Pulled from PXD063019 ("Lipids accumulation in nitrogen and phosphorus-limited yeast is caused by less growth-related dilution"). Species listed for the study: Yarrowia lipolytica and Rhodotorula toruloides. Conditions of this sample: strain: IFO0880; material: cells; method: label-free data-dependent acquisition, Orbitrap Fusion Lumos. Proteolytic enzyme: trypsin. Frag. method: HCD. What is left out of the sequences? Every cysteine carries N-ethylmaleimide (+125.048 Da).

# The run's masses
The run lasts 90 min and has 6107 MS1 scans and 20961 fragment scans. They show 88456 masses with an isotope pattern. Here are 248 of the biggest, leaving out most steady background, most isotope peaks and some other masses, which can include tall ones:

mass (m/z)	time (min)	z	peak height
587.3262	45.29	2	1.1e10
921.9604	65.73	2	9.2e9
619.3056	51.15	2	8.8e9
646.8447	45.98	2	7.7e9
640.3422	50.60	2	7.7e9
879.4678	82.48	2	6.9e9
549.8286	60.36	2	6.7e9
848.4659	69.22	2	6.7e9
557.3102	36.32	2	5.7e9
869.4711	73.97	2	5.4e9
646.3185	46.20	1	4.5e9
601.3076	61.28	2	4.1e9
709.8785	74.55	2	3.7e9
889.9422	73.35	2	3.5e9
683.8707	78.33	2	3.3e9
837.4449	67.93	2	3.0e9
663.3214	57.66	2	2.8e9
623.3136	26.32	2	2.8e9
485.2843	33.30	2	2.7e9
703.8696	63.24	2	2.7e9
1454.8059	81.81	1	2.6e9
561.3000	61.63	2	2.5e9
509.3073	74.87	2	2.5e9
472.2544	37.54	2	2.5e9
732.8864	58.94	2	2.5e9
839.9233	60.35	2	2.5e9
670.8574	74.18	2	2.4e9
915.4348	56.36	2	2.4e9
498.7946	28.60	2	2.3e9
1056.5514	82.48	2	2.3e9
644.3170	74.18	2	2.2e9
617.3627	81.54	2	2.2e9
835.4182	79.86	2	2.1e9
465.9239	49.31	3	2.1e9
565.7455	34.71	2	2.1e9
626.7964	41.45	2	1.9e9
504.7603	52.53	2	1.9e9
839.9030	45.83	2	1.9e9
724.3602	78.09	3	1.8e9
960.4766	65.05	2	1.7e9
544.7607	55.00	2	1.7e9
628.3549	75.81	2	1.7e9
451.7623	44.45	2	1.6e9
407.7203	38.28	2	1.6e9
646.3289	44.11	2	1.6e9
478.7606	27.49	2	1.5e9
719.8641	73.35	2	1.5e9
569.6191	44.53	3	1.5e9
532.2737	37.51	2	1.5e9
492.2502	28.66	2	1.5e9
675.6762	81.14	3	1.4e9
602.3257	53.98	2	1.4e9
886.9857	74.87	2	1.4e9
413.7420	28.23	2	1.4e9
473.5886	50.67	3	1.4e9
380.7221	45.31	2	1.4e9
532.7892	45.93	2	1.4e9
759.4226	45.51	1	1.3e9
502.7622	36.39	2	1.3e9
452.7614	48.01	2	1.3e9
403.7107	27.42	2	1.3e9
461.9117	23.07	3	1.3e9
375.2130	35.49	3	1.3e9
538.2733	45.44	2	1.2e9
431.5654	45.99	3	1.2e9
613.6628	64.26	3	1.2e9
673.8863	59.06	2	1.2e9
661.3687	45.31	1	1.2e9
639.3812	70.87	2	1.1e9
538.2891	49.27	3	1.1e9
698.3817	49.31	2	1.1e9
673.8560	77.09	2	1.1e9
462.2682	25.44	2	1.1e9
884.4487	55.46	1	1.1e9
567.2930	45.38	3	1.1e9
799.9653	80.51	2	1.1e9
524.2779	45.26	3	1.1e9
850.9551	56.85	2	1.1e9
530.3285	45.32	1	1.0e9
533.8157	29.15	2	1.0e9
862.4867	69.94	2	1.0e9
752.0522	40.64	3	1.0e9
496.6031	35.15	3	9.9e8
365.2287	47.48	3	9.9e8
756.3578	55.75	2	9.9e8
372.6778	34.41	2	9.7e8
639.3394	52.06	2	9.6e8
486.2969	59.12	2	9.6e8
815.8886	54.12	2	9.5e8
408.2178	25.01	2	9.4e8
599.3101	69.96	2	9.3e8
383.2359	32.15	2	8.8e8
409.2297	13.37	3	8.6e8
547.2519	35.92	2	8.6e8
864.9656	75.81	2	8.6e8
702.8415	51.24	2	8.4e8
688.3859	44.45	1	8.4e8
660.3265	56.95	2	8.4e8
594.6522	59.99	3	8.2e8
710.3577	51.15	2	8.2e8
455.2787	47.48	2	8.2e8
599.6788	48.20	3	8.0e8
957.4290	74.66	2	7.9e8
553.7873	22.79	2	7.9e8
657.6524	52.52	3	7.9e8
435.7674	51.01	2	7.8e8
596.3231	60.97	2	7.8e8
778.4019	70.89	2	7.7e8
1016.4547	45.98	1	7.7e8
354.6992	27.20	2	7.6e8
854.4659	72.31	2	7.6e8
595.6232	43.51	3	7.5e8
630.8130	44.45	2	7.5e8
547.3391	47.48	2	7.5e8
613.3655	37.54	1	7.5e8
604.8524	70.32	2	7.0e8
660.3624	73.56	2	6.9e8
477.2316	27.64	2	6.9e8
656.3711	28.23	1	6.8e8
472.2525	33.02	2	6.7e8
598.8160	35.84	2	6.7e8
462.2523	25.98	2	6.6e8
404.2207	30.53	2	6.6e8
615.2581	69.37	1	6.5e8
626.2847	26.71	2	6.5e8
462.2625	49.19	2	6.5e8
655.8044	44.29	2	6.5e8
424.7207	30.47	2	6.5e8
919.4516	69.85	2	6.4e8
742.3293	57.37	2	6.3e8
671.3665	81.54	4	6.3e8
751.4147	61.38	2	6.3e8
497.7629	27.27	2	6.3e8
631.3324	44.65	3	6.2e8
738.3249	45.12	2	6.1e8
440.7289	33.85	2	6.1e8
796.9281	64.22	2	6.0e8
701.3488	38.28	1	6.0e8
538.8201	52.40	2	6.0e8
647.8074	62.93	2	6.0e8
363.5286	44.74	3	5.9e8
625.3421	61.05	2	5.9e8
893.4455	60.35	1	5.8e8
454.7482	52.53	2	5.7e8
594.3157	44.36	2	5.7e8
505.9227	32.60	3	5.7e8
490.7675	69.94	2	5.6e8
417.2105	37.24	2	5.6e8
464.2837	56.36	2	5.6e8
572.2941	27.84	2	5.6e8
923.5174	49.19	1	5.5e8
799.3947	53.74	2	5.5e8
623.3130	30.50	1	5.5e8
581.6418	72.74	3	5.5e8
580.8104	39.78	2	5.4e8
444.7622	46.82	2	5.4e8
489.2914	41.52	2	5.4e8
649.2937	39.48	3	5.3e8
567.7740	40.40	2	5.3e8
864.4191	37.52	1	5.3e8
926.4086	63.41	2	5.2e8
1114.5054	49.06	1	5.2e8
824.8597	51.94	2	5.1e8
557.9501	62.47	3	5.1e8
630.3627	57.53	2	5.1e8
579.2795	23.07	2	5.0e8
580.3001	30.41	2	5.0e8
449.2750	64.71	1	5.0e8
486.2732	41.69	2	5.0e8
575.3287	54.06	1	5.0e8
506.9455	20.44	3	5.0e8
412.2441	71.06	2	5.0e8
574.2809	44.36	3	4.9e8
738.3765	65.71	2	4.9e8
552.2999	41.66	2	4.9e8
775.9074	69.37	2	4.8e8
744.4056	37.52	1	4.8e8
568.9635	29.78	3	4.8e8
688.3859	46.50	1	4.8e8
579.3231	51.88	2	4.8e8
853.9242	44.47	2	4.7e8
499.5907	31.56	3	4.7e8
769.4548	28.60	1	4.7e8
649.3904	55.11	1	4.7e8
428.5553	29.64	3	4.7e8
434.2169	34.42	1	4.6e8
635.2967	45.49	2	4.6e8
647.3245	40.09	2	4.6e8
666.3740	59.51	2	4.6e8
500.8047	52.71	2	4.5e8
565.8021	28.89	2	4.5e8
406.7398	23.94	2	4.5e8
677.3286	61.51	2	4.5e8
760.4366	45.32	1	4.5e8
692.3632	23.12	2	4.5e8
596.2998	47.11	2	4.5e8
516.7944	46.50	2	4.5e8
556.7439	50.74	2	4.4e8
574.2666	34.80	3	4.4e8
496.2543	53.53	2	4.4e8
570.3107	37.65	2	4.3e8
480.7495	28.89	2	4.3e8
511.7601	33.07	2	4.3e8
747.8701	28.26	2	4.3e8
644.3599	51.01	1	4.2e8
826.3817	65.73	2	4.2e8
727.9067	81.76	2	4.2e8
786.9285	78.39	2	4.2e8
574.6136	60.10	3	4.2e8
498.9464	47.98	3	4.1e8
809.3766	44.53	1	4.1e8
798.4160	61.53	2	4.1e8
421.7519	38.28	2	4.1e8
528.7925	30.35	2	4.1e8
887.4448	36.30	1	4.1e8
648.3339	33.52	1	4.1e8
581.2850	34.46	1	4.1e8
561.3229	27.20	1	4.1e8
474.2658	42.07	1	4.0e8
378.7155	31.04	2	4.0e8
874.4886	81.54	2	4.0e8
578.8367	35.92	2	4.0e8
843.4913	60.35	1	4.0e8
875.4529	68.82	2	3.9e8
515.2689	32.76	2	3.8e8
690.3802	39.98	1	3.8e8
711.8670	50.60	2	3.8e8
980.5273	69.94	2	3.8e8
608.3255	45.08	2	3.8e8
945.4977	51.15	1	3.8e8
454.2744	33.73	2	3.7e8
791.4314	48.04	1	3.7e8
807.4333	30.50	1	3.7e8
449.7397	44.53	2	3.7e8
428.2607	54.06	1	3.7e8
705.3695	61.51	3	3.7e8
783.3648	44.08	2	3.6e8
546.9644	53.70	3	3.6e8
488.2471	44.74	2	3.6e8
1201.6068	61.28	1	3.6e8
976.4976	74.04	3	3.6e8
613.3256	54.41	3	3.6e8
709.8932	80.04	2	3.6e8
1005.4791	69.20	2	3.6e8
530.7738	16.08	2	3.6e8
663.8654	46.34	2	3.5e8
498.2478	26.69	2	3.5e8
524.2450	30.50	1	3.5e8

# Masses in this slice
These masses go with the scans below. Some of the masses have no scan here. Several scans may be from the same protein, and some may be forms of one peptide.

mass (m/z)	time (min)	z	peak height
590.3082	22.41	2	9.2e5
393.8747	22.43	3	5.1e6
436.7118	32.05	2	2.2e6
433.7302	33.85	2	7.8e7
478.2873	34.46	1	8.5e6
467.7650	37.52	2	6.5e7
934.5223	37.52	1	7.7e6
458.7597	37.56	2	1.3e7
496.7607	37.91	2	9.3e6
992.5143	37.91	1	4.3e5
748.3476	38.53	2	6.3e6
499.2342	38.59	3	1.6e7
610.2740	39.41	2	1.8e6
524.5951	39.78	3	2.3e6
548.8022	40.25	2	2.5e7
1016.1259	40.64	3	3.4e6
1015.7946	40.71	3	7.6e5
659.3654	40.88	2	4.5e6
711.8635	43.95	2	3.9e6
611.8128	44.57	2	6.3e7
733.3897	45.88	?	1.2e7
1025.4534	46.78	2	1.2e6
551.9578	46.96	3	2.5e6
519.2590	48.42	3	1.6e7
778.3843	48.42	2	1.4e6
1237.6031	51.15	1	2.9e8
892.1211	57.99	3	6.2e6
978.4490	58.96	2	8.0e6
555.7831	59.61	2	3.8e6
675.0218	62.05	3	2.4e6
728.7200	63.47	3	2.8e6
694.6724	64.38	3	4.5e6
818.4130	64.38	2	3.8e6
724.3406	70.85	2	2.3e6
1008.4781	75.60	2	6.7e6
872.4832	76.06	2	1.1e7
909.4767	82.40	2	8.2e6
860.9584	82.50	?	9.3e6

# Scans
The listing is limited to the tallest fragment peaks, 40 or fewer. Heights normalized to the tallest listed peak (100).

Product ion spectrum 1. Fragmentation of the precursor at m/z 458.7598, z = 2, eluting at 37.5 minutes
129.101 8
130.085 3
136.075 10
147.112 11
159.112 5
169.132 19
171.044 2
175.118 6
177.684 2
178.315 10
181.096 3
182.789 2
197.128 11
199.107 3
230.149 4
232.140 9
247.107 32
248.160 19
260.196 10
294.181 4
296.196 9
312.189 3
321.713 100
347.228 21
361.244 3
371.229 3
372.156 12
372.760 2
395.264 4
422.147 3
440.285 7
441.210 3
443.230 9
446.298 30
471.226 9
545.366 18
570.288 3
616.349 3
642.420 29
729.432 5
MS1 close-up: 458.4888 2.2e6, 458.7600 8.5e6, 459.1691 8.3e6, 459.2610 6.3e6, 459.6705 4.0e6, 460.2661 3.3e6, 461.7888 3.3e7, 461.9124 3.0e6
Peak labels:
y1+ +K	147.112
y2+ +T	248.160
y3+ +V	347.228
y4+ +V	446.298
y5+ +V	545.366
y6+ +P	642.420
y6++	321.713
b3+ +[Glu->pyro-Glu]-EYP	372.156
b4+ +V	471.226
b5+ +V	570.288
y1-H2O+	129.101
y1-NH3+	130.085
y2-H2O+	230.149
a2+	247.107
a4+	443.230
internal PV-CO	169.132
internal PV	197.128
internal PVV	296.196
internal PVVV	395.264
imm(Y)	136.075
Peptide matches:
1. [Glu->pyro-Glu]-EYPVVVTK - favoured
Protein: Ammonium-dependent carbamoyl phosphate synthetase (AAT19DRAFT_16681, A0A2T0A411), if the peptide is right

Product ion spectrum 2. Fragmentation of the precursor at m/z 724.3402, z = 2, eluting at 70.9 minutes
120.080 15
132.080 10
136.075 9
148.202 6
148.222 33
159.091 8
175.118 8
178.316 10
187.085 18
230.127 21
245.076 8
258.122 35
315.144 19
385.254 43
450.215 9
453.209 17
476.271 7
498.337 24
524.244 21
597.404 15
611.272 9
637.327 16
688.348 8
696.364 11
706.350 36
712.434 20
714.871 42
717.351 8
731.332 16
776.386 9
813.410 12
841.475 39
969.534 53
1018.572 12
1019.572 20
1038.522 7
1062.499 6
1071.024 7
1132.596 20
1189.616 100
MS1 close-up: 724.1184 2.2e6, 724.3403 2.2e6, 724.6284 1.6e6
Peak labels: none
Peptide matches: none found

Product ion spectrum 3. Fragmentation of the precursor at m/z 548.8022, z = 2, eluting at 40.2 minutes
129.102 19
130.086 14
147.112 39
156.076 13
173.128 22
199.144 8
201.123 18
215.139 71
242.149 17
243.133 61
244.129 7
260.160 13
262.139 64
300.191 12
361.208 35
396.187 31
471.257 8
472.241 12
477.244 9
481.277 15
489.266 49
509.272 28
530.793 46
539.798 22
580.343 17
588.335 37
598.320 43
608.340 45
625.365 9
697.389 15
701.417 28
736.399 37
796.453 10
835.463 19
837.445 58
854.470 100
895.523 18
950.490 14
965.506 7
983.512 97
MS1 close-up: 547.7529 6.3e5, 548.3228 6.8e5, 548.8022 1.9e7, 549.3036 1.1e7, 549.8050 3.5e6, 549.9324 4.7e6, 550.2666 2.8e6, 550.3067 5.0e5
Peak labels:
y1+ +K	147.112
y2+ +D	262.139
y3+ +V	361.208
y4+ +Q	489.266
y5+ +V	588.335
y6+ +I	701.417
y7+ +H[Oxidation]	854.470
y8+ +E	983.512
b2+ +LE	243.133
b3+ +H[Oxidation]	396.187
b4+ +I	509.272
b5+ +V	608.340
b6+ +Q	736.399
b7+ +V	835.463
b8+ +D	950.490
y1-H2O+	129.102
y1-NH3+	130.086
y2-H2O+	244.129
y4-H2O+	471.257
y4-NH3+	472.241
y7-NH3+	837.445
y8-H2O+	965.506
a2+	215.139
a4+	481.277
a5+	580.343
precursor-H2O++	539.798
Peptide matches:
1. LEH[Oxidation]IVQVDK - probable
Protein: Ammonium-dependent carbamoyl phosphate synthetase (AAT19DRAFT_16681, A0A2T0A411)

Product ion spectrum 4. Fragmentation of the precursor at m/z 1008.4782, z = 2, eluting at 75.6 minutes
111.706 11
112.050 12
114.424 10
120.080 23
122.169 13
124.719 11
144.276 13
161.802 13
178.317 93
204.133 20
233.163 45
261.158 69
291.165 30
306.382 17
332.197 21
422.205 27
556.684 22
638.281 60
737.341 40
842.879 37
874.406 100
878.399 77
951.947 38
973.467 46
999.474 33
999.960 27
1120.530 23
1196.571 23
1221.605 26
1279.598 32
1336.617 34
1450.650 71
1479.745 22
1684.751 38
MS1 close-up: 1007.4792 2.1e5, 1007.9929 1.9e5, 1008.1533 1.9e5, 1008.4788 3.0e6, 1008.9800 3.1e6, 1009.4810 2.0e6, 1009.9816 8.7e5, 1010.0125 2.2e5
Peak labels: none
Peptide matches: unidentified

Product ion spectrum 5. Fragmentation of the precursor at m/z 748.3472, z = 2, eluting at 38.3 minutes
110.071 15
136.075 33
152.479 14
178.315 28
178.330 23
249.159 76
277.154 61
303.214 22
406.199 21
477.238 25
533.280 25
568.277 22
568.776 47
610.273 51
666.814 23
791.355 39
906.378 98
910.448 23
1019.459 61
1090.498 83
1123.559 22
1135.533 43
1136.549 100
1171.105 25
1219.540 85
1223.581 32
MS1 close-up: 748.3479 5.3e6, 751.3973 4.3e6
Peak labels:
y2+ +RK	303.214
y6+	791.355
y7+ +D	906.378
y8+ +L	1019.459
y9+ +A	1090.498
y10+ +E	1219.540
y10++	610.273
y11++ +L	666.814
b2+ +YL	277.154
b3+ +E	406.199
b4+ +A	477.238
a2+	249.159
imm(Y)	136.075
Peptide matches:
1. YLEALDEEDDRK - secure
Protein: Ammonium-dependent carbamoyl phosphate synthetase (AAT19DRAFT_16681, A0A2T0A411)

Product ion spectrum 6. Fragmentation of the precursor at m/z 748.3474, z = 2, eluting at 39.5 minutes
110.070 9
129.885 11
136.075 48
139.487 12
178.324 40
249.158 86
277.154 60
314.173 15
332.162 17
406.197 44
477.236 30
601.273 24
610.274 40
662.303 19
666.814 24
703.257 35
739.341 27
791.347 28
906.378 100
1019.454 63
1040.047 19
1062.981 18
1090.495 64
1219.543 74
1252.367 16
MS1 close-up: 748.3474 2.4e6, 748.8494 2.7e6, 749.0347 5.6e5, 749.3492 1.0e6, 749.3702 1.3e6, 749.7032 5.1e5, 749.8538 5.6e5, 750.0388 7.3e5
The same precursor as scan 5. Shared peaks include scan 5's b4+, y6+, y7+, y8+, y9+, y10+, y10++ and y11++.
Peak labels:
y5+	662.303
y6+ +E	791.347
y7+ +D	906.378
y8+ +L	1019.454
y9+ +A	1090.495
y10+ +E	1219.543
y10++	610.274
y11++ +L	666.814
b2+ +YL	277.154
b3+ +E	406.197
b4+ +A	477.236
y10-H2O++	601.273
a2+	249.158
precursor-H2O++	739.341
imm(Y)	136.075
Peptide matches:
1. YLEALDEEDDRK - secure
Protein: Ammonium-dependent carbamoyl phosphate synthetase (AAT19DRAFT_16681, A0A2T0A411)

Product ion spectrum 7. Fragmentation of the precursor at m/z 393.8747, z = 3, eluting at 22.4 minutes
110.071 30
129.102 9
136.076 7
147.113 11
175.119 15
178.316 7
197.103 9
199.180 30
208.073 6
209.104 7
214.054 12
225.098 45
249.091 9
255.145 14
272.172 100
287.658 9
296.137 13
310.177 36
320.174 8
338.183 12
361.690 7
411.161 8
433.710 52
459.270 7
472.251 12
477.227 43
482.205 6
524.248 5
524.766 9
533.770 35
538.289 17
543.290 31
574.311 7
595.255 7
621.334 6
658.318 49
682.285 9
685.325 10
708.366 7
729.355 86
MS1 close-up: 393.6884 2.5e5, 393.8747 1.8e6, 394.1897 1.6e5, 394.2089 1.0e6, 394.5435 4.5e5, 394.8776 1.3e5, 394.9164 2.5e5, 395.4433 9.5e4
Peak labels:
y1+ +R	175.119
y2+ +P	272.172
y4+ +AE	472.251
y5+ +A	543.290
y6+ +D	658.318
y7+ +A	729.355
y8++ +H	433.710
y9++ +S	477.227
y10++ +L	533.770
b7+	708.366
y2-NH3+	255.145
y10-H2O++	524.766
a2+	199.180
internal SH-CO	197.103
internal HA	209.104
internal SH	225.098
internal SHA	296.137
internal LSH-H2O	320.174
internal LSH	338.183
internal SHAD	411.161
imm(H)	110.071
Peptide matches:
1. LLSHADAAEPR - secure
Protein: Extracellular metalloproteinase (FGENESH: predicted gene_2.342, A0A0K3C9K7)

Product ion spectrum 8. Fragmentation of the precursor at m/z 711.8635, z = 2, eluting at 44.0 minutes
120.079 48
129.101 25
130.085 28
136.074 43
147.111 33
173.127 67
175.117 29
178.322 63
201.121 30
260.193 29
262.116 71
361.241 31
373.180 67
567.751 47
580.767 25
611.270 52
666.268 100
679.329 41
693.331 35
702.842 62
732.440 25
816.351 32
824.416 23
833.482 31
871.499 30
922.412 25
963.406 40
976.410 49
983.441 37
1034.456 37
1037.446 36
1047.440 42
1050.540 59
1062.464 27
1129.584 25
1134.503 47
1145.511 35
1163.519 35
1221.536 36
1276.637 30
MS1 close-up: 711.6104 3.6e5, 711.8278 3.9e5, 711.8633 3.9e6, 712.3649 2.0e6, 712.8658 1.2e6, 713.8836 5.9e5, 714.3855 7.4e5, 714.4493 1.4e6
Peak labels: none
Peptide matches: no confident match

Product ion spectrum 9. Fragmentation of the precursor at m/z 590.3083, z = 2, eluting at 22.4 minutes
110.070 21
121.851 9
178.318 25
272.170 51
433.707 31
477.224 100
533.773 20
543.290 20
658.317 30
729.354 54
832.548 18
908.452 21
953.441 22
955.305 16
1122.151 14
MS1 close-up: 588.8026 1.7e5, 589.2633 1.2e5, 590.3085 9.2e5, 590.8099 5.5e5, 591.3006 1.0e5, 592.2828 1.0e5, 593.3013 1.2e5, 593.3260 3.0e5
The same neutral mass as scan 7, in a different charge state and at about the same time. The peaks in common include scan 7's y2+, y5+, y6+, y7+, y8++, y9++ and y10++.
Peak labels:
y2+ +PR	272.170
y5+ +AAE	543.290
y6+ +D	658.317
y7+ +A	729.354
y8++ +H	433.707
y9+ +S	953.441
y9++	477.224
y10++ +L	533.773
b9+	908.452
imm(H)	110.070
Peptide matches:
1. LLSHADAAEPR - secure
Protein: Extracellular metalloproteinase (FGENESH: predicted gene_2.342, A0A0K3C9K7)

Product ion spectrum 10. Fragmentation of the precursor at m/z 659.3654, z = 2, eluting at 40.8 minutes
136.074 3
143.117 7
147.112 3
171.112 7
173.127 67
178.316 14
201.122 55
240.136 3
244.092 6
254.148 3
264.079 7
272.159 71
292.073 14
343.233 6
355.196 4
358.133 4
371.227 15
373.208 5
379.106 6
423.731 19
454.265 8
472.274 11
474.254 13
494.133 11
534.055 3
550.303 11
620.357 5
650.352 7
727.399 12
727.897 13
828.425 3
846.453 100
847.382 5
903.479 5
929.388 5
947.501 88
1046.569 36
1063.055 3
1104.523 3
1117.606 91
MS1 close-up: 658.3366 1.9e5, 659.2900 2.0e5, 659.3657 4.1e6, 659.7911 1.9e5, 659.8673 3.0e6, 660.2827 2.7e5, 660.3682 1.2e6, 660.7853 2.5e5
Peak labels:
y1+ +K	147.112
y6+	620.357
y8+ +PE	846.453
y8++	423.731
y9+ +T	947.501
y9++	474.254
y10+ +V	1046.569
y11+ +A	1117.606
b2+ +TV	201.122
b3+ +A	272.159
b4+ +V	371.227
b5+ +T	472.274
y11-H2O++	550.303
b3-H2O+	254.148
b5-H2O+	454.265
a2+	173.127
a4+	343.233
precursor-H2O++	650.352
internal VA-CO	143.117
internal VA	171.112
internal SSVV	373.208
Peptide matches:
1. TVAVTPETSSVVK - secure
Protein: Ammonium-dependent carbamoyl phosphate synthetase (AAT19DRAFT_16681, A0A2T0A411)

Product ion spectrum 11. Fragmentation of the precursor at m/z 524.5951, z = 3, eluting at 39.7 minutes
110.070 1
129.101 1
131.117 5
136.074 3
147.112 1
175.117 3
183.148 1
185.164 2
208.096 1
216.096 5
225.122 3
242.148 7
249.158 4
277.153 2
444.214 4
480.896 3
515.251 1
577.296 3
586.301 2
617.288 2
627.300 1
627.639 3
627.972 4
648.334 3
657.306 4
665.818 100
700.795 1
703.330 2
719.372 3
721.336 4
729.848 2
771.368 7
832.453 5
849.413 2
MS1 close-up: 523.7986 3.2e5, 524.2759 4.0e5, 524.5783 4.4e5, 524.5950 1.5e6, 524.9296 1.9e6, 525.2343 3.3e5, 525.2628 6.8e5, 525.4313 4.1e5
Peak labels:
y1+ +R	175.117
y7+	849.413
y9++ +CR	617.288
y10++ +P	665.818
y10+++	444.214
y11++ +Q	729.848
b2+ +IQ	242.148
y10-NH3++	657.306
y11-NH3++	721.336
b2-NH3+	225.122
Peptide matches:
1. IQPCRPTFQNSR - probable
Protein: Extracellular metalloproteinase (FGENESH: predicted gene_2.342, A0A0K3C9K7)

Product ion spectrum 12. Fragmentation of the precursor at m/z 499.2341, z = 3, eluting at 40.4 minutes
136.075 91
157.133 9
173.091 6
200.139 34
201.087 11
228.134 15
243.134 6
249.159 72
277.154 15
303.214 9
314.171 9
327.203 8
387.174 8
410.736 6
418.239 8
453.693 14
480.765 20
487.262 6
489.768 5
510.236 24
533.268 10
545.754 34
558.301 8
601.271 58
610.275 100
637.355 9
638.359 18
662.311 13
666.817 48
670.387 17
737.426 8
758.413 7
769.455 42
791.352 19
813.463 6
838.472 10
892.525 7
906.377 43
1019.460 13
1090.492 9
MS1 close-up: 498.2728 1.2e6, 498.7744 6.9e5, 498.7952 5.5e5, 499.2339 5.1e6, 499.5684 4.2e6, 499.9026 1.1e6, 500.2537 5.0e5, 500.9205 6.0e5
Same neutral mass as scan 6, at another charge. Shared peaks include that scan's b2+, y5+, y6+, y7+, y8+, y9+, y10++ and y11++.
Peak labels:
y2+ +RK	303.214
y3+ +D	418.239
y4+ +D	533.268
y5+ +E	662.311
y6+ +E	791.352
y7+ +D	906.377
y7++	453.693
y8+ +L	1019.460
y8++	510.236
y9+ +A	1090.492
y9++	545.754
y10++ +E	610.275
y11++ +L	666.817
b2+ +YL	277.154
y6-H2O++	387.174
y10-H2O++	601.271
a2+	249.159
internal EA-CO	173.091
internal EA	201.087
internal LE	243.134
internal LEA	314.171
imm(Y)	136.075
Peptide matches:
1. YLEALDEEDDRK - secure
Protein: Ammonium-dependent carbamoyl phosphate synthetase (AAT19DRAFT_16681, A0A2T0A411)

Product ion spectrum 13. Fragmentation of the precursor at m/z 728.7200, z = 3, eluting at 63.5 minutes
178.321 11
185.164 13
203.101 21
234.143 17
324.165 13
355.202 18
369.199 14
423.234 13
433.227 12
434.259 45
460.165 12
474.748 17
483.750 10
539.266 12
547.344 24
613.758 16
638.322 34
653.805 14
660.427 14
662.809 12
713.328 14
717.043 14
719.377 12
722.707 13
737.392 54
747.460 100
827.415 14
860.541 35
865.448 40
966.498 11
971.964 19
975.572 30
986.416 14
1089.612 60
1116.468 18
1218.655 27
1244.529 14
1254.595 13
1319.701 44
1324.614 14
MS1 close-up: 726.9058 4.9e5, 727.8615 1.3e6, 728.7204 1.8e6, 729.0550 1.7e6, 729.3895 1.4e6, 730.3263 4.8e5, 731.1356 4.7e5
Peak labels:
y2+ +SK	234.143
y4+ +SL	434.259
y5+ +I	547.344
y6+ +L	660.427
y7+ +S	747.460
y8+ +I	860.541
y9+ +D	975.572
y10+ +N	1089.612
y11+ +E	1218.655
y12+ +T	1319.701
b3+ +SVH	324.165
b4+ +V	423.234
b6+ +TN	638.322
b7+ +V	737.392
b7++	369.199
b8+ +Q	865.448
b8++	433.227
b9+ +T	966.498
b9++	483.750
b12+ +END	1324.614
b12++	662.809
b7-H2O+	719.377
b9-H2O++	474.748
b10-H2O++	539.266
b12-H2O++	653.805
internal TEND	460.165
Peptide matches:
1. SVHVTNVQTENDISLISLSK - secure
Protein: Ammonium-dependent carbamoyl phosphate synthetase (AAT19DRAFT_16681, A0A2T0A411)

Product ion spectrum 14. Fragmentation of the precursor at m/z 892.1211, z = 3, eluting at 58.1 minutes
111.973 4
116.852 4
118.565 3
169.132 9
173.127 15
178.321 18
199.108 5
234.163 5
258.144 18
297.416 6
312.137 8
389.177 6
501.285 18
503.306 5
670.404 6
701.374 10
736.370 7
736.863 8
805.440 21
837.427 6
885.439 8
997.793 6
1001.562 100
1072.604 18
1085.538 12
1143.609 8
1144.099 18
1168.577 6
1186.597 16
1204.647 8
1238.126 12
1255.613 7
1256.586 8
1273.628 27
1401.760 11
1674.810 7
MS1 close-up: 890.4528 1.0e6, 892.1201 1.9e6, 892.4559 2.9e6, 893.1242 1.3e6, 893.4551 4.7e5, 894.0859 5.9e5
Peak labels:
y8+	805.440
y10+ +PV	1001.562
y10++	501.285
y11+ +A	1072.604
y14+ +PTM	1401.760
y14++	701.374
y22++	1143.609
b3+ +SIG	258.144
b10+	1085.538
b11+ +T	1186.597
b12+ +S	1273.628
b14++ +PT	736.370
b11-H2O+	1168.577
b12-H2O+	1255.613
b12-NH3+	1256.586
a2+	173.127
internal PT	199.108
Peptide matches:
1. SIGMPTRENVTSPTMAPVSSQALATK - probable
Protein: Ammonium-dependent carbamoyl phosphate synthetase (AAT19DRAFT_16681, A0A2T0A411)

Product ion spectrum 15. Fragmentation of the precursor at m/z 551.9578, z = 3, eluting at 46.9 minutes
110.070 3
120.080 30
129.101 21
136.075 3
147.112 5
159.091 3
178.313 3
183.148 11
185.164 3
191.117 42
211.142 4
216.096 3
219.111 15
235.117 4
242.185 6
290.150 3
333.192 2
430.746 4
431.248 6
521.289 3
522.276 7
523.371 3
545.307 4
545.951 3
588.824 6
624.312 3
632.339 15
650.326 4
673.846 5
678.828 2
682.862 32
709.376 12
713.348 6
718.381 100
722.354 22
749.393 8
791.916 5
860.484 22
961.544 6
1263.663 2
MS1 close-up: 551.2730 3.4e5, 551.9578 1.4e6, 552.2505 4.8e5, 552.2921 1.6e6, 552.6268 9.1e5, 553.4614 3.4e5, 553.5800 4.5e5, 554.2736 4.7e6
Peak labels:
y1+ +K	147.112
y4+ +RSM	521.289
y5+ +E	650.326
y6+ +V	749.393
y8+ +VL	961.544
y9++ +Q	545.307
y10++ +S	588.824
y11+ +S	1263.663
y11++	632.339
y12++ +T	682.862
y13++ +A	718.381
y14++ +F	791.916
b2+ +AF	219.111
b3+ +A	290.150
y1-H2O+	129.101
y12-H2O++	673.846
y13-H2O++	709.376
a2+	191.117
precursor-H2O+++	545.951
internal SQ	216.096
imm(F)	120.080
Peptide matches:
1. AFATSSQVLVERSMK - secure
Protein: Ammonium-dependent carbamoyl phosphate synthetase (AAT19DRAFT_16681, A0A2T0A411)

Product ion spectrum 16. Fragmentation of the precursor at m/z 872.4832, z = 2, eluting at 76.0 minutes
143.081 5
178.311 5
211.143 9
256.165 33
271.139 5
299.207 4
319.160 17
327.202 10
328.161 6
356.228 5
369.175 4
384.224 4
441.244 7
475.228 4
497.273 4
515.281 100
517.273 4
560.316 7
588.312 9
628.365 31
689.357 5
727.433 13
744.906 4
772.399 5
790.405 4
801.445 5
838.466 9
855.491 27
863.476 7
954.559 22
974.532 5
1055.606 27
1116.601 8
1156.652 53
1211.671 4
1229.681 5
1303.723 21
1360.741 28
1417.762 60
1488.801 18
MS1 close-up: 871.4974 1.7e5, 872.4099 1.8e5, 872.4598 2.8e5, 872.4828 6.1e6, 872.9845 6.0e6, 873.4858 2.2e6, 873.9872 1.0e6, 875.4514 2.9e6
Peak labels:
y3+ +GDK	319.160
y5+ +PV	515.281
y6+ +L	628.365
y7+ +V	727.433
y8+ +Q	855.491
y9+ +V	954.559
y10+ +T	1055.606
y11+ +T	1156.652
y12+ +F	1303.723
y13+ +G	1360.741
y14+ +G	1417.762
y15+ +A	1488.801
y15++	744.906
y16++ +L	801.445
b2+ +AA	143.081
b3+ +L	256.165
b4+ +A	327.202
b5+ +G	384.224
b6+ +G	441.244
b7+ +F	588.312
b8+ +T	689.357
b9+ +T	790.405
b12+ +VQV	1116.601
b13+ +L	1229.681
y5-H2O+	497.273
y8-NH3+	838.466
b9-H2O+	772.399
b13-H2O+	1211.671
a4+	299.207
a5+	356.228
a7+	560.316
precursor-H2O++	863.476
internal LP	211.143
internal PVGD	369.175
Peptide matches:
1. AALAGGFTTVQVLPVGDK - secure
Protein: Ammonium-dependent carbamoyl phosphate synthetase (AAT19DRAFT_16681, A0A2T0A411)

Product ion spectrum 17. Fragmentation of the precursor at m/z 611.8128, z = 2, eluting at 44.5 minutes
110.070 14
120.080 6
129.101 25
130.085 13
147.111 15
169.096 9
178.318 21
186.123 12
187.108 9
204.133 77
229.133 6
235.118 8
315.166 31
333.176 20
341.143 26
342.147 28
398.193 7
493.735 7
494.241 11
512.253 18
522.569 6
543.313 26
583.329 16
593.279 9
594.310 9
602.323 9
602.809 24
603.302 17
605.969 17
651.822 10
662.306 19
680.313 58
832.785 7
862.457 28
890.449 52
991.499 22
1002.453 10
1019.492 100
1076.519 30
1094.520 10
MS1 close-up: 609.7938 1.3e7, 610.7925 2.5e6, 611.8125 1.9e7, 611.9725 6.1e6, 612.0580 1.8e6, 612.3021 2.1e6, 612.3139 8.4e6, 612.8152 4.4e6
Peak labels:
y1+ +K	147.111
y2+ +G	204.133
y3+ +E	333.176
y5+ +PL	543.313
b4+	593.279
b5+ +S	680.313
b7+ +PL	890.449
b8+ +E	1019.492
b9+ +G	1076.519
y1-H2O+	129.101
y1-NH3+	130.085
y2-H2O+	186.123
y2-NH3+	187.108
y3-H2O+	315.166
b5-H2O+	662.306
b8-NH3+	1002.453
a7+	862.457
a8+	991.499
precursor-H2O++	602.809
precursor-NH3++	603.302
Peptide matches:
1. RSYWSPLEGK - secure
Protein: Ammonium-dependent carbamoyl phosphate synthetase (AAT19DRAFT_16681, A0A2T0A411)

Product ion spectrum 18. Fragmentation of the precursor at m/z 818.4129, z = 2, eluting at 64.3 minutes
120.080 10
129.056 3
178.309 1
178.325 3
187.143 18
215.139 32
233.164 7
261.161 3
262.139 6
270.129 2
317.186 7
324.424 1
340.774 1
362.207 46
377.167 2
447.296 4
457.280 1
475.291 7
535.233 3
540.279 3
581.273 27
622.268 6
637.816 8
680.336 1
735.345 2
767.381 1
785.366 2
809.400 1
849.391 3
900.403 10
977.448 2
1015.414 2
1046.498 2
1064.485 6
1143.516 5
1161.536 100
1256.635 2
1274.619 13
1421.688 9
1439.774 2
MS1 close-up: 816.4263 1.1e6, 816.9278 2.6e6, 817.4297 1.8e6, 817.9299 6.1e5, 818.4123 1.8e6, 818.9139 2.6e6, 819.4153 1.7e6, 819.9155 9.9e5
Peak labels:
y2+ +DK	262.139
y3+ +N[Deamidated]	377.167
y5+ +AS	535.233
y6+ +S	622.268
y7+ +L	735.345
y8+ +N	849.391
y9+ +Q	977.448
y10+ +S	1064.485
y11+ +P	1161.536
y11++	581.273
y12+ +L	1274.619
y12++	637.816
y13+ +F	1421.688
b2+ +TL	215.139
b3+ +F	362.207
b4+ +L	475.291
y11-H2O+	1143.516
b4-H2O+	457.280
a2+	187.143
a4+	447.296
internal LF-CO	233.164
internal LF	261.161
internal PSQNL	540.279
imm(F)	120.080
Peptide matches:
1. TLFLPSQNLSASN[Deamidated]DK - secure
Protein: Ammonium-dependent carbamoyl phosphate synthetase (AAT19DRAFT_16681, A0A2T0A411)

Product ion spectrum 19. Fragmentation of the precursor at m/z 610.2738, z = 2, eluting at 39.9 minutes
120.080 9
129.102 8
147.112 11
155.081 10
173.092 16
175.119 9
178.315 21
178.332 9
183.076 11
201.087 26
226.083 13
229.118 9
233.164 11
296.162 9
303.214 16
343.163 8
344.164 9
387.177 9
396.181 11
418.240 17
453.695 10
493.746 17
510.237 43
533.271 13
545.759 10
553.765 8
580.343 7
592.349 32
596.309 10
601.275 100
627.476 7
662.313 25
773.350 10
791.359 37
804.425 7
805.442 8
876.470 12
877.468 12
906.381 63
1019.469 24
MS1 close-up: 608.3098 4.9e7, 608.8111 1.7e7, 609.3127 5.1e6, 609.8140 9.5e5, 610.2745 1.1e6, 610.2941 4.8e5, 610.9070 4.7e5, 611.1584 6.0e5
Relative to scan 5, the neutral mass is about 276.15 Da lighter. Shared peaks include scan 5's y2+, y6+, y7+ and y8+. Shifted by that mass: that scan's b4+ to 201.087 (b2+ here).
Peak labels:
y1+ +K	147.112
y2+ +R	303.214
y3+ +D	418.240
y4+ +D	533.271
y5+ +E	662.313
y6+ +E	791.359
y6++	396.181
y7+ +D	906.381
y7++	453.695
y8+ +L	1019.469
y8++	510.237
y9++ +A	545.759
b2+ +EA	201.087
y1-H2O+	129.102
y6-H2O+	773.350
y6-H2O++	387.177
b2-H2O+	183.076
b3-H2O+	296.162
a2+	173.092
precursor-H2O++	601.275
internal LD	229.118
Peptide matches:
1. EALDEEDDRK - secure
Protein: Ammonium-dependent carbamoyl phosphate synthetase (AAT19DRAFT_16681, A0A2T0A411)

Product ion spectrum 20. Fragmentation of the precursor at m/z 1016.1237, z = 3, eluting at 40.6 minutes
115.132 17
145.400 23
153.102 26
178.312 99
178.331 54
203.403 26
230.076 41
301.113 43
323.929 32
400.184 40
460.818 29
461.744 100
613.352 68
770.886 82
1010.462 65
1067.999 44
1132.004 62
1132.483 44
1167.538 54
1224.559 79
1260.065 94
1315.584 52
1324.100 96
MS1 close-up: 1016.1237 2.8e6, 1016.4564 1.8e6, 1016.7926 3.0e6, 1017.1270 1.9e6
Peak labels:
y5+	613.352
y8++ +PPD	461.744
y14++	770.886
y19++	1010.462
y20++ +D	1067.999
y21++ +Q	1132.004
y22++ +A	1167.538
y23++ +N	1224.559
y24++ +A	1260.065
y25++ +Q	1324.100
b3+ +GGD	230.076
b4+ +A	301.113
b5+ +V	400.184
y25-NH3++	1315.584
Peptide matches:
1. GGDAVQANAQDGSGYN[Deamidated]NANFATPPDGQRPR - favoured
2. GGDAVQANAQDGSGYNN[Deamidated]ANFATPPDGQRPR - outside chance
3. GGDAVQANAQDGSGYNNAN[Deamidated]FATPPDGQRPR - outside chance
Protein: Extracellular metalloproteinase (FGENESH: predicted gene_2.342, A0A0K3C9K7)

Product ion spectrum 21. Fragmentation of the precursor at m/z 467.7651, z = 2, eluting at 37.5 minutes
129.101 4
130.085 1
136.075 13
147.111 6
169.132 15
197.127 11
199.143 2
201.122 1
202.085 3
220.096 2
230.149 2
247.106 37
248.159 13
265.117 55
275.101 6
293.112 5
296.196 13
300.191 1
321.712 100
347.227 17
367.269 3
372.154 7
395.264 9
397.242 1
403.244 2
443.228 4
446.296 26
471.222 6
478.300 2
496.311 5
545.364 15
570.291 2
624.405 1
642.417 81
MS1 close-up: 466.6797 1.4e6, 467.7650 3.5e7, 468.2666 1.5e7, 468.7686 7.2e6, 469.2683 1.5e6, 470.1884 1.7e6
Peak labels:
y1+ +K	147.111
y2+ +T	248.159
y3+ +V	347.227
y4+ +V	446.296
y5+ +V	545.364
y6+ +P	642.417
y6++	321.712
y7++ +Y	403.244
b2+ +EY	293.112
y1-H2O+	129.101
y1-NH3+	130.085
y2-H2O+	230.149
y6-H2O+	624.405
b2-H2O+	275.101
b3-H2O+	372.154
b4-H2O+	471.222
b5-H2O+	570.291
a2+	265.117
internal PV-CO	169.132
internal PV	197.127
internal VV	199.143
internal VT	201.122
internal PVV	296.196
internal VVT	300.191
internal PVVV	395.264
internal PVVVT	496.311
imm(Y)	136.075
Peptide matches:
1. EYPVVVTK - secure
Protein: Ammonium-dependent carbamoyl phosphate synthetase (AAT19DRAFT_16681, A0A2T0A411)

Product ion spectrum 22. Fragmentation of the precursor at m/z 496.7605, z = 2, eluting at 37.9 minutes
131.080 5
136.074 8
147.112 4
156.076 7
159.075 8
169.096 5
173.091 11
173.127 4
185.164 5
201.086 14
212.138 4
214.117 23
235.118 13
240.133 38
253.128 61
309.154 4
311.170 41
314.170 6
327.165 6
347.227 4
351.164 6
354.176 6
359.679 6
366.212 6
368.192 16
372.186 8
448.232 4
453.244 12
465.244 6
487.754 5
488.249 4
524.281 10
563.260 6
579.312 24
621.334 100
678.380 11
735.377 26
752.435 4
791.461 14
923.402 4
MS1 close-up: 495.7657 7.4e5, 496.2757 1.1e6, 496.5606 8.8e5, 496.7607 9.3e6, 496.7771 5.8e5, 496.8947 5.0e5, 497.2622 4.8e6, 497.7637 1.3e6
Peak labels:
y1+ +H	156.076
y2+ +P	253.128
y3+ +L	366.212
y4+ +S	453.244
y5+ +A	524.281
y6+ +P	621.334
y6++	311.170
y7+ +N	735.377
y7++	368.192
b2+ +GT	159.075
b4+ +VN	372.186
y2-H2O+	235.118
y7-NH3++	359.679
b3-H2O+	240.133
b4-H2O+	354.176
a2+	131.080
precursor-H2O++	487.754
precursor-NH3++	488.249
internal PA	169.096
internal VN	214.117
Peptide matches:
1. GTVNPASLPH - secure
Protein: Ammonium-dependent carbamoyl phosphate synthetase (AAT19DRAFT_16681, A0A2T0A411)

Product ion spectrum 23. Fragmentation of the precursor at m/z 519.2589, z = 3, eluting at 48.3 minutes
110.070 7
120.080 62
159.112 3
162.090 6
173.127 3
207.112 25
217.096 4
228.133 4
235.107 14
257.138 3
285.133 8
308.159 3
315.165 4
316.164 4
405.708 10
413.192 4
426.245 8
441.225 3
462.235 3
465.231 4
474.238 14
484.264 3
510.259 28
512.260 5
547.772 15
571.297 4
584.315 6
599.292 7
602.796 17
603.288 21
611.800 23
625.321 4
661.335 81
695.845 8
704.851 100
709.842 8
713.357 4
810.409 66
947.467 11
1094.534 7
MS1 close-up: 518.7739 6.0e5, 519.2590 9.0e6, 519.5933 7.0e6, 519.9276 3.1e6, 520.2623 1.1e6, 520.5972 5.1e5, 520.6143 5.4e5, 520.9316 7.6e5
Peak labels:
y4+	426.245
y6+ +SA	584.315
y7+ +E	713.357
y8+ +P	810.409
y8++	405.708
y9+ +H	947.467
y9++	474.238
y10+ +F	1094.534
y10++	547.772
y11++ +Q	611.800
y12++ +V	661.335
y12+++	441.225
y13++ +S	704.851
b2+ +FS	235.107
b4+ +VQ	462.235
y9-H2O++	465.231
y11-H2O++	602.796
y11-NH3++	603.288
y13-H2O++	695.845
b2-H2O+	217.096
b3-H2O+	316.164
a2+	207.112
internal VQ	228.133
internal FH-CO	257.138
internal FH	285.133
internal SVQ	315.165
internal QFH	413.192
internal VQFH	512.260
imm(H)	110.070
imm(F)	120.080
Peptide matches:
1. FSVQFHPESAPGPR - secure
Protein: Ammonium-dependent carbamoyl phosphate synthetase (AAT19DRAFT_16681, A0A2T0A411)

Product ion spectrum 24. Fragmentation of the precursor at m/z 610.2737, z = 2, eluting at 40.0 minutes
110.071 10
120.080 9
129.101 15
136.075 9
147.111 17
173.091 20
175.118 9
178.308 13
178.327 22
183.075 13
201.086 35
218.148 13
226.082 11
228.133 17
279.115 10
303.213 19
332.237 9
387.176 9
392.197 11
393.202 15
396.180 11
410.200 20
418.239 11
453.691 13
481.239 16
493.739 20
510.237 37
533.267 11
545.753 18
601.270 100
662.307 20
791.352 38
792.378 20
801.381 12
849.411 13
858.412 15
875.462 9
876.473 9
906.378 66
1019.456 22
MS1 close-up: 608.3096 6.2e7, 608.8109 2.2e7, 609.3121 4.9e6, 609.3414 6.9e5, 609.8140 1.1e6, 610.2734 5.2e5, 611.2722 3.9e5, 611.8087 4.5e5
Same precursor as scan 19 and at about the same time. Shared peaks include scan 19's y5+, y6+, y6++, y7+, y7++, y8+, y8++ and y9++.
Peak labels:
y1+ +K	147.111
y2+ +R	303.213
y3+ +D	418.239
y4+ +D	533.267
y5+ +E	662.307
y6+ +E	791.352
y6++	396.180
y7+ +D	906.378
y7++	453.691
y8+ +L	1019.456
y8++	510.237
y9++ +A	545.753
b2+ +EA	201.086
y1-H2O+	129.101
y6-H2O++	387.176
b2-H2O+	183.075
a2+	173.091
precursor-H2O++	601.270
Peptide matches:
1. EALDEEDDRK - secure
Protein: Ammonium-dependent carbamoyl phosphate synthetase (AAT19DRAFT_16681, A0A2T0A411)

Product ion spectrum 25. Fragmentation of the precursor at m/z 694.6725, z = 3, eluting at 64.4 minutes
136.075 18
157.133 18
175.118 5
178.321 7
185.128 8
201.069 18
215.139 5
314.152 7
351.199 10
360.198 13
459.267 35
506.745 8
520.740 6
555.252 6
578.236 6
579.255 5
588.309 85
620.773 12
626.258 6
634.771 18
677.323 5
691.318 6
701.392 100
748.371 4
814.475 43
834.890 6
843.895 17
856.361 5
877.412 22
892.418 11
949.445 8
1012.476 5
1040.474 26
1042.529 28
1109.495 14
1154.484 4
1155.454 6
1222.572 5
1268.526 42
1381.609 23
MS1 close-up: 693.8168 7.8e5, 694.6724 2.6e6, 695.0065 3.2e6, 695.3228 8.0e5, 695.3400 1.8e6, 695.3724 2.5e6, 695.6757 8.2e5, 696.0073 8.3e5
Peak labels:
y1+ +R	175.118
y3+ +NA	360.198
y4+ +V	459.267
y5+ +E	588.309
y6+ +I	701.392
y6++	351.199
y7+ +I	814.475
y8+ +C	1042.529
y13++	843.895
y14++ +P	892.418
y15++ +N	949.445
b2+ +AL	185.128
b7+	748.371
b8+ +E	877.412
b9+ +Y	1040.474
b9++	520.740
b10+ +C	1268.526
b10++	634.771
b11+ +I	1381.609
b11++	691.318
y13-H2O++	834.890
b10-NH3++	626.258
a2+	157.133
a9+	1012.476
imm(Y)	136.075
Peptide matches:
1. ALNPHSQEYCIIEVNAR - secure
Protein: Ammonium-dependent carbamoyl phosphate synthetase (AAT19DRAFT_16681, A0A2T0A411)

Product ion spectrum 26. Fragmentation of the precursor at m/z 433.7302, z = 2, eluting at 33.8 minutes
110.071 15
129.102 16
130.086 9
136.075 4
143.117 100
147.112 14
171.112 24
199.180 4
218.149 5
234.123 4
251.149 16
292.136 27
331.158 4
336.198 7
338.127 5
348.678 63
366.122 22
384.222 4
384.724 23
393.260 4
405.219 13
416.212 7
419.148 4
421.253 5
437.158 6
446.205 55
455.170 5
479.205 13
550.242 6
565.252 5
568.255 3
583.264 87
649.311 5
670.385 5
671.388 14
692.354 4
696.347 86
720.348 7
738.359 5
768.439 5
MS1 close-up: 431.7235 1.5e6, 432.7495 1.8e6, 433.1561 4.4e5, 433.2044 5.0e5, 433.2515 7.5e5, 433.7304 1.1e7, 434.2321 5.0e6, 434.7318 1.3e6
Peak labels:
y1+ +K	147.112
y2+ +A	218.149
y3+ +C	446.205
y4+ +H	583.264
y4++	292.136
y5+ +L	696.347
y5++	348.678
y6++ +L	405.219
b2+ +GL	171.112
b4+ +LH	421.253
b5+ +C	649.311
b6+ +A	720.348
y1-H2O+	129.102
y1-NH3+	130.086
y4-H2O+	565.252
a2+	143.117
a4+	393.260
a6+	692.354
internal LH	251.149
internal HC-CO	338.127
internal HC	366.122
internal HCA	437.158
internal LHC	479.205
internal LHCA	550.242
imm(H)	110.071
Peptide matches:
1. GLLHCAK - secure
Protein: Ammonium-dependent carbamoyl phosphate synthetase (AAT19DRAFT_16681, A0A2T0A411)

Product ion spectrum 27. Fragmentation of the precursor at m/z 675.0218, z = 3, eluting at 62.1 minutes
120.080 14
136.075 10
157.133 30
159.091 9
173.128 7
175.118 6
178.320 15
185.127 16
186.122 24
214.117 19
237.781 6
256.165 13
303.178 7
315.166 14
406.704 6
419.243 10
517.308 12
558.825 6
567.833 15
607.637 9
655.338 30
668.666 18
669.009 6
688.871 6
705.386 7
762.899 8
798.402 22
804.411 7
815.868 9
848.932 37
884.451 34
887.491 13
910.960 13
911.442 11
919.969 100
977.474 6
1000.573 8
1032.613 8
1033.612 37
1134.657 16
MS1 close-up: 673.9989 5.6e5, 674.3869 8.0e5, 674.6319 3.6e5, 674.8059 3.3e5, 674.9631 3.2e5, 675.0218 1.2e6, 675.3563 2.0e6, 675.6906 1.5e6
Peak labels:
y1+ +R	175.118
y3+ +GA	303.178
y9+	887.491
y10+ +L	1000.573
y14++	705.386
y15++ +D	762.899
y16++ +A	798.402
y17++ +T	848.932
y18++ +A	884.451
y19++ +A	919.969
b2+ +AI	185.127
b3+ +A	256.165
y19-H2O++	910.960
y19-NH3++	911.442
a2+	157.133
precursor-H2O+++	669.009
internal AATA	315.166
Peptide matches:
1. AIAATADNASHLTGELIAGAR - secure
Protein: Ammonium-dependent carbamoyl phosphate synthetase (AAT19DRAFT_16681, A0A2T0A411)

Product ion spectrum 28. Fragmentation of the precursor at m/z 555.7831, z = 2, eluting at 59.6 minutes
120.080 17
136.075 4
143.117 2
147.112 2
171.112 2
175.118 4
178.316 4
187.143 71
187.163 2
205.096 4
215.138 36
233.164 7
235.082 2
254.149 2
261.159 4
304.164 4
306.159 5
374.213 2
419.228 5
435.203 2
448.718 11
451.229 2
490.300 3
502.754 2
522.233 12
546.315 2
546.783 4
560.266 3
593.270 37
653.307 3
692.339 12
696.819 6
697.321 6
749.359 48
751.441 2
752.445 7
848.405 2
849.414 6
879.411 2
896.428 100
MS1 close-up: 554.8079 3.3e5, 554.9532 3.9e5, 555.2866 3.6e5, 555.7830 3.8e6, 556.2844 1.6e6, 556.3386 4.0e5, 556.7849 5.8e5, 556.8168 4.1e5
Peak labels:
y1+ +R	175.118
y2+ +M	306.159
y3+ +E	435.203
y4+ +S	522.233
y5+ +A	593.270
y6+ +V	692.339
y7+ +G	749.359
y8+ +F	896.428
y8++	448.718
b2+ +TL	215.138
b4+ +FG	419.228
a2+	187.143
precursor-H2O++	546.783
internal VA-CO	143.117
internal VA	171.112
internal FG	205.096
internal LF-CO	233.164
internal LF	261.159
internal FGV	304.164
imm(F)	120.080
Peptide matches:
1. TLFGVASEMR - secure
Protein: Ammonium-dependent carbamoyl phosphate synthetase (AAT19DRAFT_16681, A0A2T0A411)

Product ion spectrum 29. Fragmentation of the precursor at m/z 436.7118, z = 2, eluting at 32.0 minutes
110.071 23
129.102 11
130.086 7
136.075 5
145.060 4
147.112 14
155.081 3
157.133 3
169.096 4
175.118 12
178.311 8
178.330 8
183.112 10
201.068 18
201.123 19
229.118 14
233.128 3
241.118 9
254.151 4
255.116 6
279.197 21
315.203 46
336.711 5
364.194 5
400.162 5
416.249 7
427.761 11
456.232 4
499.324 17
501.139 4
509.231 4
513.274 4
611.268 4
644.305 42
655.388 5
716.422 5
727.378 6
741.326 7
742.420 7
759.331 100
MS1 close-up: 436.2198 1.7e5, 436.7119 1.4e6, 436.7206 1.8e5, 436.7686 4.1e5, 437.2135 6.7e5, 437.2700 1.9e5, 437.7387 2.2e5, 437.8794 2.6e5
Peak labels:
y1+ +K	147.112
y3+ +PA	315.203
y4+ +T	416.249
y5+ +C	644.305
y6+ +D	759.331
b2+ +LD	229.118
y1-H2O+	129.102
y1-NH3+	130.086
y6-H2O+	741.326
a2+	201.123
internal PA	169.096
Peptide matches:
1. LDCTPAK - secure
Protein: NAD-dependent epimerase/dehydratase domain-containing protein (AAT19DRAFT_12315, A0A2T0AFX1)

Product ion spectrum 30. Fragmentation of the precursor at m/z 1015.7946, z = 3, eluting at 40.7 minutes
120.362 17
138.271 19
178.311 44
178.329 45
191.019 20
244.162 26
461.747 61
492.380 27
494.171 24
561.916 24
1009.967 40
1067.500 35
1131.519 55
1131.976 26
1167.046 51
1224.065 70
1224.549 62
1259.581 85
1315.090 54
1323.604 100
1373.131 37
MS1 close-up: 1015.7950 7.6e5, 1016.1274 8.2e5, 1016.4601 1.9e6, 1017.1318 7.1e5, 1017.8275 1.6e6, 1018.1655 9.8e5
Peak labels:
y8++	461.747
y19++	1009.967
y20++ +D	1067.500
y21++ +Q	1131.519
y22++ +A	1167.046
y23++ +N	1224.065
y24++ +A	1259.581
y25++ +Q	1323.604
y26++ +V	1373.131
y25-NH3++	1315.090
Peptide matches:
1. GGDAVQANAQDGSGYNNANFATPPDGQRPR - probable
Protein: Extracellular metalloproteinase (FGENESH: predicted gene_2.342, A0A0K3C9K7)

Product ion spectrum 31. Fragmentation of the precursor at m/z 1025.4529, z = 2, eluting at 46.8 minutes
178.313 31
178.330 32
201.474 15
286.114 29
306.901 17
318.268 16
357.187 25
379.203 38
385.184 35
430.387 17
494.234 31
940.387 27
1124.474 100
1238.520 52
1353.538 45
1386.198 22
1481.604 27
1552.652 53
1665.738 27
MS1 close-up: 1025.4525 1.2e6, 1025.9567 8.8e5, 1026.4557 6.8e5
Peak labels:
y3+ +GFR	379.203
y4+ +D	494.234
y9+	940.387
y11+ +PS	1124.474
y12+ +N	1238.520
y13+ +D	1353.538
y14+ +Q	1481.604
y15+ +A	1552.652
y16+ +L	1665.738
b3+ +GNN	286.114
b4+ +V	385.184
a4+	357.187
Peptide matches:
1. GNNVLAQDNPSGGNSMDGFR - secure
Protein: Extracellular metalloproteinase (FGENESH: predicted gene_2.342, A0A0K3C9K7)

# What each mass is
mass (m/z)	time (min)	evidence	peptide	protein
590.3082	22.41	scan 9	LLSHADAAEPR	Extracellular metalloproteinase (A0A0K3C9K7)
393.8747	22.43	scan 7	LLSHADAAEPR	Extracellular metalloproteinase (A0A0K3C9K7)
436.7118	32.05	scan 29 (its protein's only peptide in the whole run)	LDCTPAK	NAD-dependent epimerase/dehydratase domain-containing protein (A0A2T0AFX1) (rests on one peptide)
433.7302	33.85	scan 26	GLLHCAK	Ammonium-dependent carbamoyl phosphate synthetase (A0A2T0A411)
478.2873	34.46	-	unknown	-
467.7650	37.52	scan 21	EYPVVVTK	Ammonium-dependent carbamoyl phosphate synthetase (A0A2T0A411)
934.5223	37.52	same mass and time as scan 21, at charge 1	EYPVVVTK	Ammonium-dependent carbamoyl phosphate synthetase (A0A2T0A411)
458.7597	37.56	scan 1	[Glu->pyro-Glu]-EYPVVVTK (uncertain)	Ammonium-dependent carbamoyl phosphate synthetase (A0A2T0A411), if the peptide is right
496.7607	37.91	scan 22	GTVNPASLPH	Ammonium-dependent carbamoyl phosphate synthetase (A0A2T0A411)
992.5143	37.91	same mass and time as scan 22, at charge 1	GTVNPASLPH	Ammonium-dependent carbamoyl phosphate synthetase (A0A2T0A411)
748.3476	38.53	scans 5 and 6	YLEALDEEDDRK	Ammonium-dependent carbamoyl phosphate synthetase (A0A2T0A411)
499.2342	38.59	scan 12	YLEALDEEDDRK	Ammonium-dependent carbamoyl phosphate synthetase (A0A2T0A411)
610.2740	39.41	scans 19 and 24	EALDEEDDRK	Ammonium-dependent carbamoyl phosphate synthetase (A0A2T0A411)
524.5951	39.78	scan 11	IQPCRPTFQNSR	Extracellular metalloproteinase (A0A0K3C9K7)
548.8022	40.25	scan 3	LEH[Oxidation]IVQVDK	Ammonium-dependent carbamoyl phosphate synthetase (A0A2T0A411)
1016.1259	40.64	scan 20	GGDAVQANAQDGSGYN[Deamidated]NANFATPPDGQRPR (site uncertain)	Extracellular metalloproteinase (A0A0K3C9K7)
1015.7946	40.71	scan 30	GGDAVQANAQDGSGYNNANFATPPDGQRPR	Extracellular metalloproteinase (A0A0K3C9K7)
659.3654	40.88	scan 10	TVAVTPETSSVVK	Ammonium-dependent carbamoyl phosphate synthetase (A0A2T0A411)
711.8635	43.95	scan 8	unknown	-
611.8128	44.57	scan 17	RSYWSPLEGK	Ammonium-dependent carbamoyl phosphate synthetase (A0A2T0A411)
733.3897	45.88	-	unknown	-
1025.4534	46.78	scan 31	GNNVLAQDNPSGGNSMDGFR	Extracellular metalloproteinase (A0A0K3C9K7)
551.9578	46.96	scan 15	AFATSSQVLVERSMK	Ammonium-dependent carbamoyl phosphate synthetase (A0A2T0A411)
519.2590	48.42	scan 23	FSVQFHPESAPGPR	Ammonium-dependent carbamoyl phosphate synthetase (A0A2T0A411)
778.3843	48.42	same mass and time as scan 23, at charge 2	FSVQFHPESAPGPR	Ammonium-dependent carbamoyl phosphate synthetase (A0A2T0A411)
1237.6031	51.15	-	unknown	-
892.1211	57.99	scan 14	SIGMPTRENVTSPTMAPVSSQALATK	Ammonium-dependent carbamoyl phosphate synthetase (A0A2T0A411)
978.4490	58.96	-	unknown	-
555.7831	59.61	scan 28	TLFGVASEMR	Ammonium-dependent carbamoyl phosphate synthetase (A0A2T0A411)
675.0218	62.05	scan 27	AIAATADNASHLTGELIAGAR	Ammonium-dependent carbamoyl phosphate synthetase (A0A2T0A411)
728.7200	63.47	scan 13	SVHVTNVQTENDISLISLSK	Ammonium-dependent carbamoyl phosphate synthetase (A0A2T0A411)
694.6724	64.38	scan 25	ALNPHSQEYCIIEVNAR	Ammonium-dependent carbamoyl phosphate synthetase (A0A2T0A411)
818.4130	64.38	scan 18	TLFLPSQNLSASN[Deamidated]DK	Ammonium-dependent carbamoyl phosphate synthetase (A0A2T0A411)
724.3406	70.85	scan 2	unknown	-
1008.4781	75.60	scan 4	unknown	-
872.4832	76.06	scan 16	AALAGGFTTVQVLPVGDK	Ammonium-dependent carbamoyl phosphate synthetase (A0A2T0A411)
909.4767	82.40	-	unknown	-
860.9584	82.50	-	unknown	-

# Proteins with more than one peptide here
- Scans 3, 5, 6, 10, 12, 13, 14, 15, 16, 17, 18, 19, 21, 22, 23, 24, 25, 26, 27 and 28: 17 peptides of Ammonium-dependent carbamoyl phosphate synthetase (AAT19DRAFT_16681, A0A2T0A411). These scans cover residues 68-77, 363-376, 624-638, 713-729, 886-894, 907-913, 1166-1173, 1408-1419, 1535-1552, 1578-1613, 1652-1671, 1798-1807, 1867-1892, 1965-1974 and 2017-2029 of its 2253 residues. Scan 1 may belong here too.
- Scans 7, 9, 11, 20, 30 and 31: 4 peptides of Extracellular metalloproteinase (FGENESH: predicted gene_2.342, A0A0K3C9K7). These scans cover residues 241-251, 480-499, 568-597 and 783-794 of its 873 residues.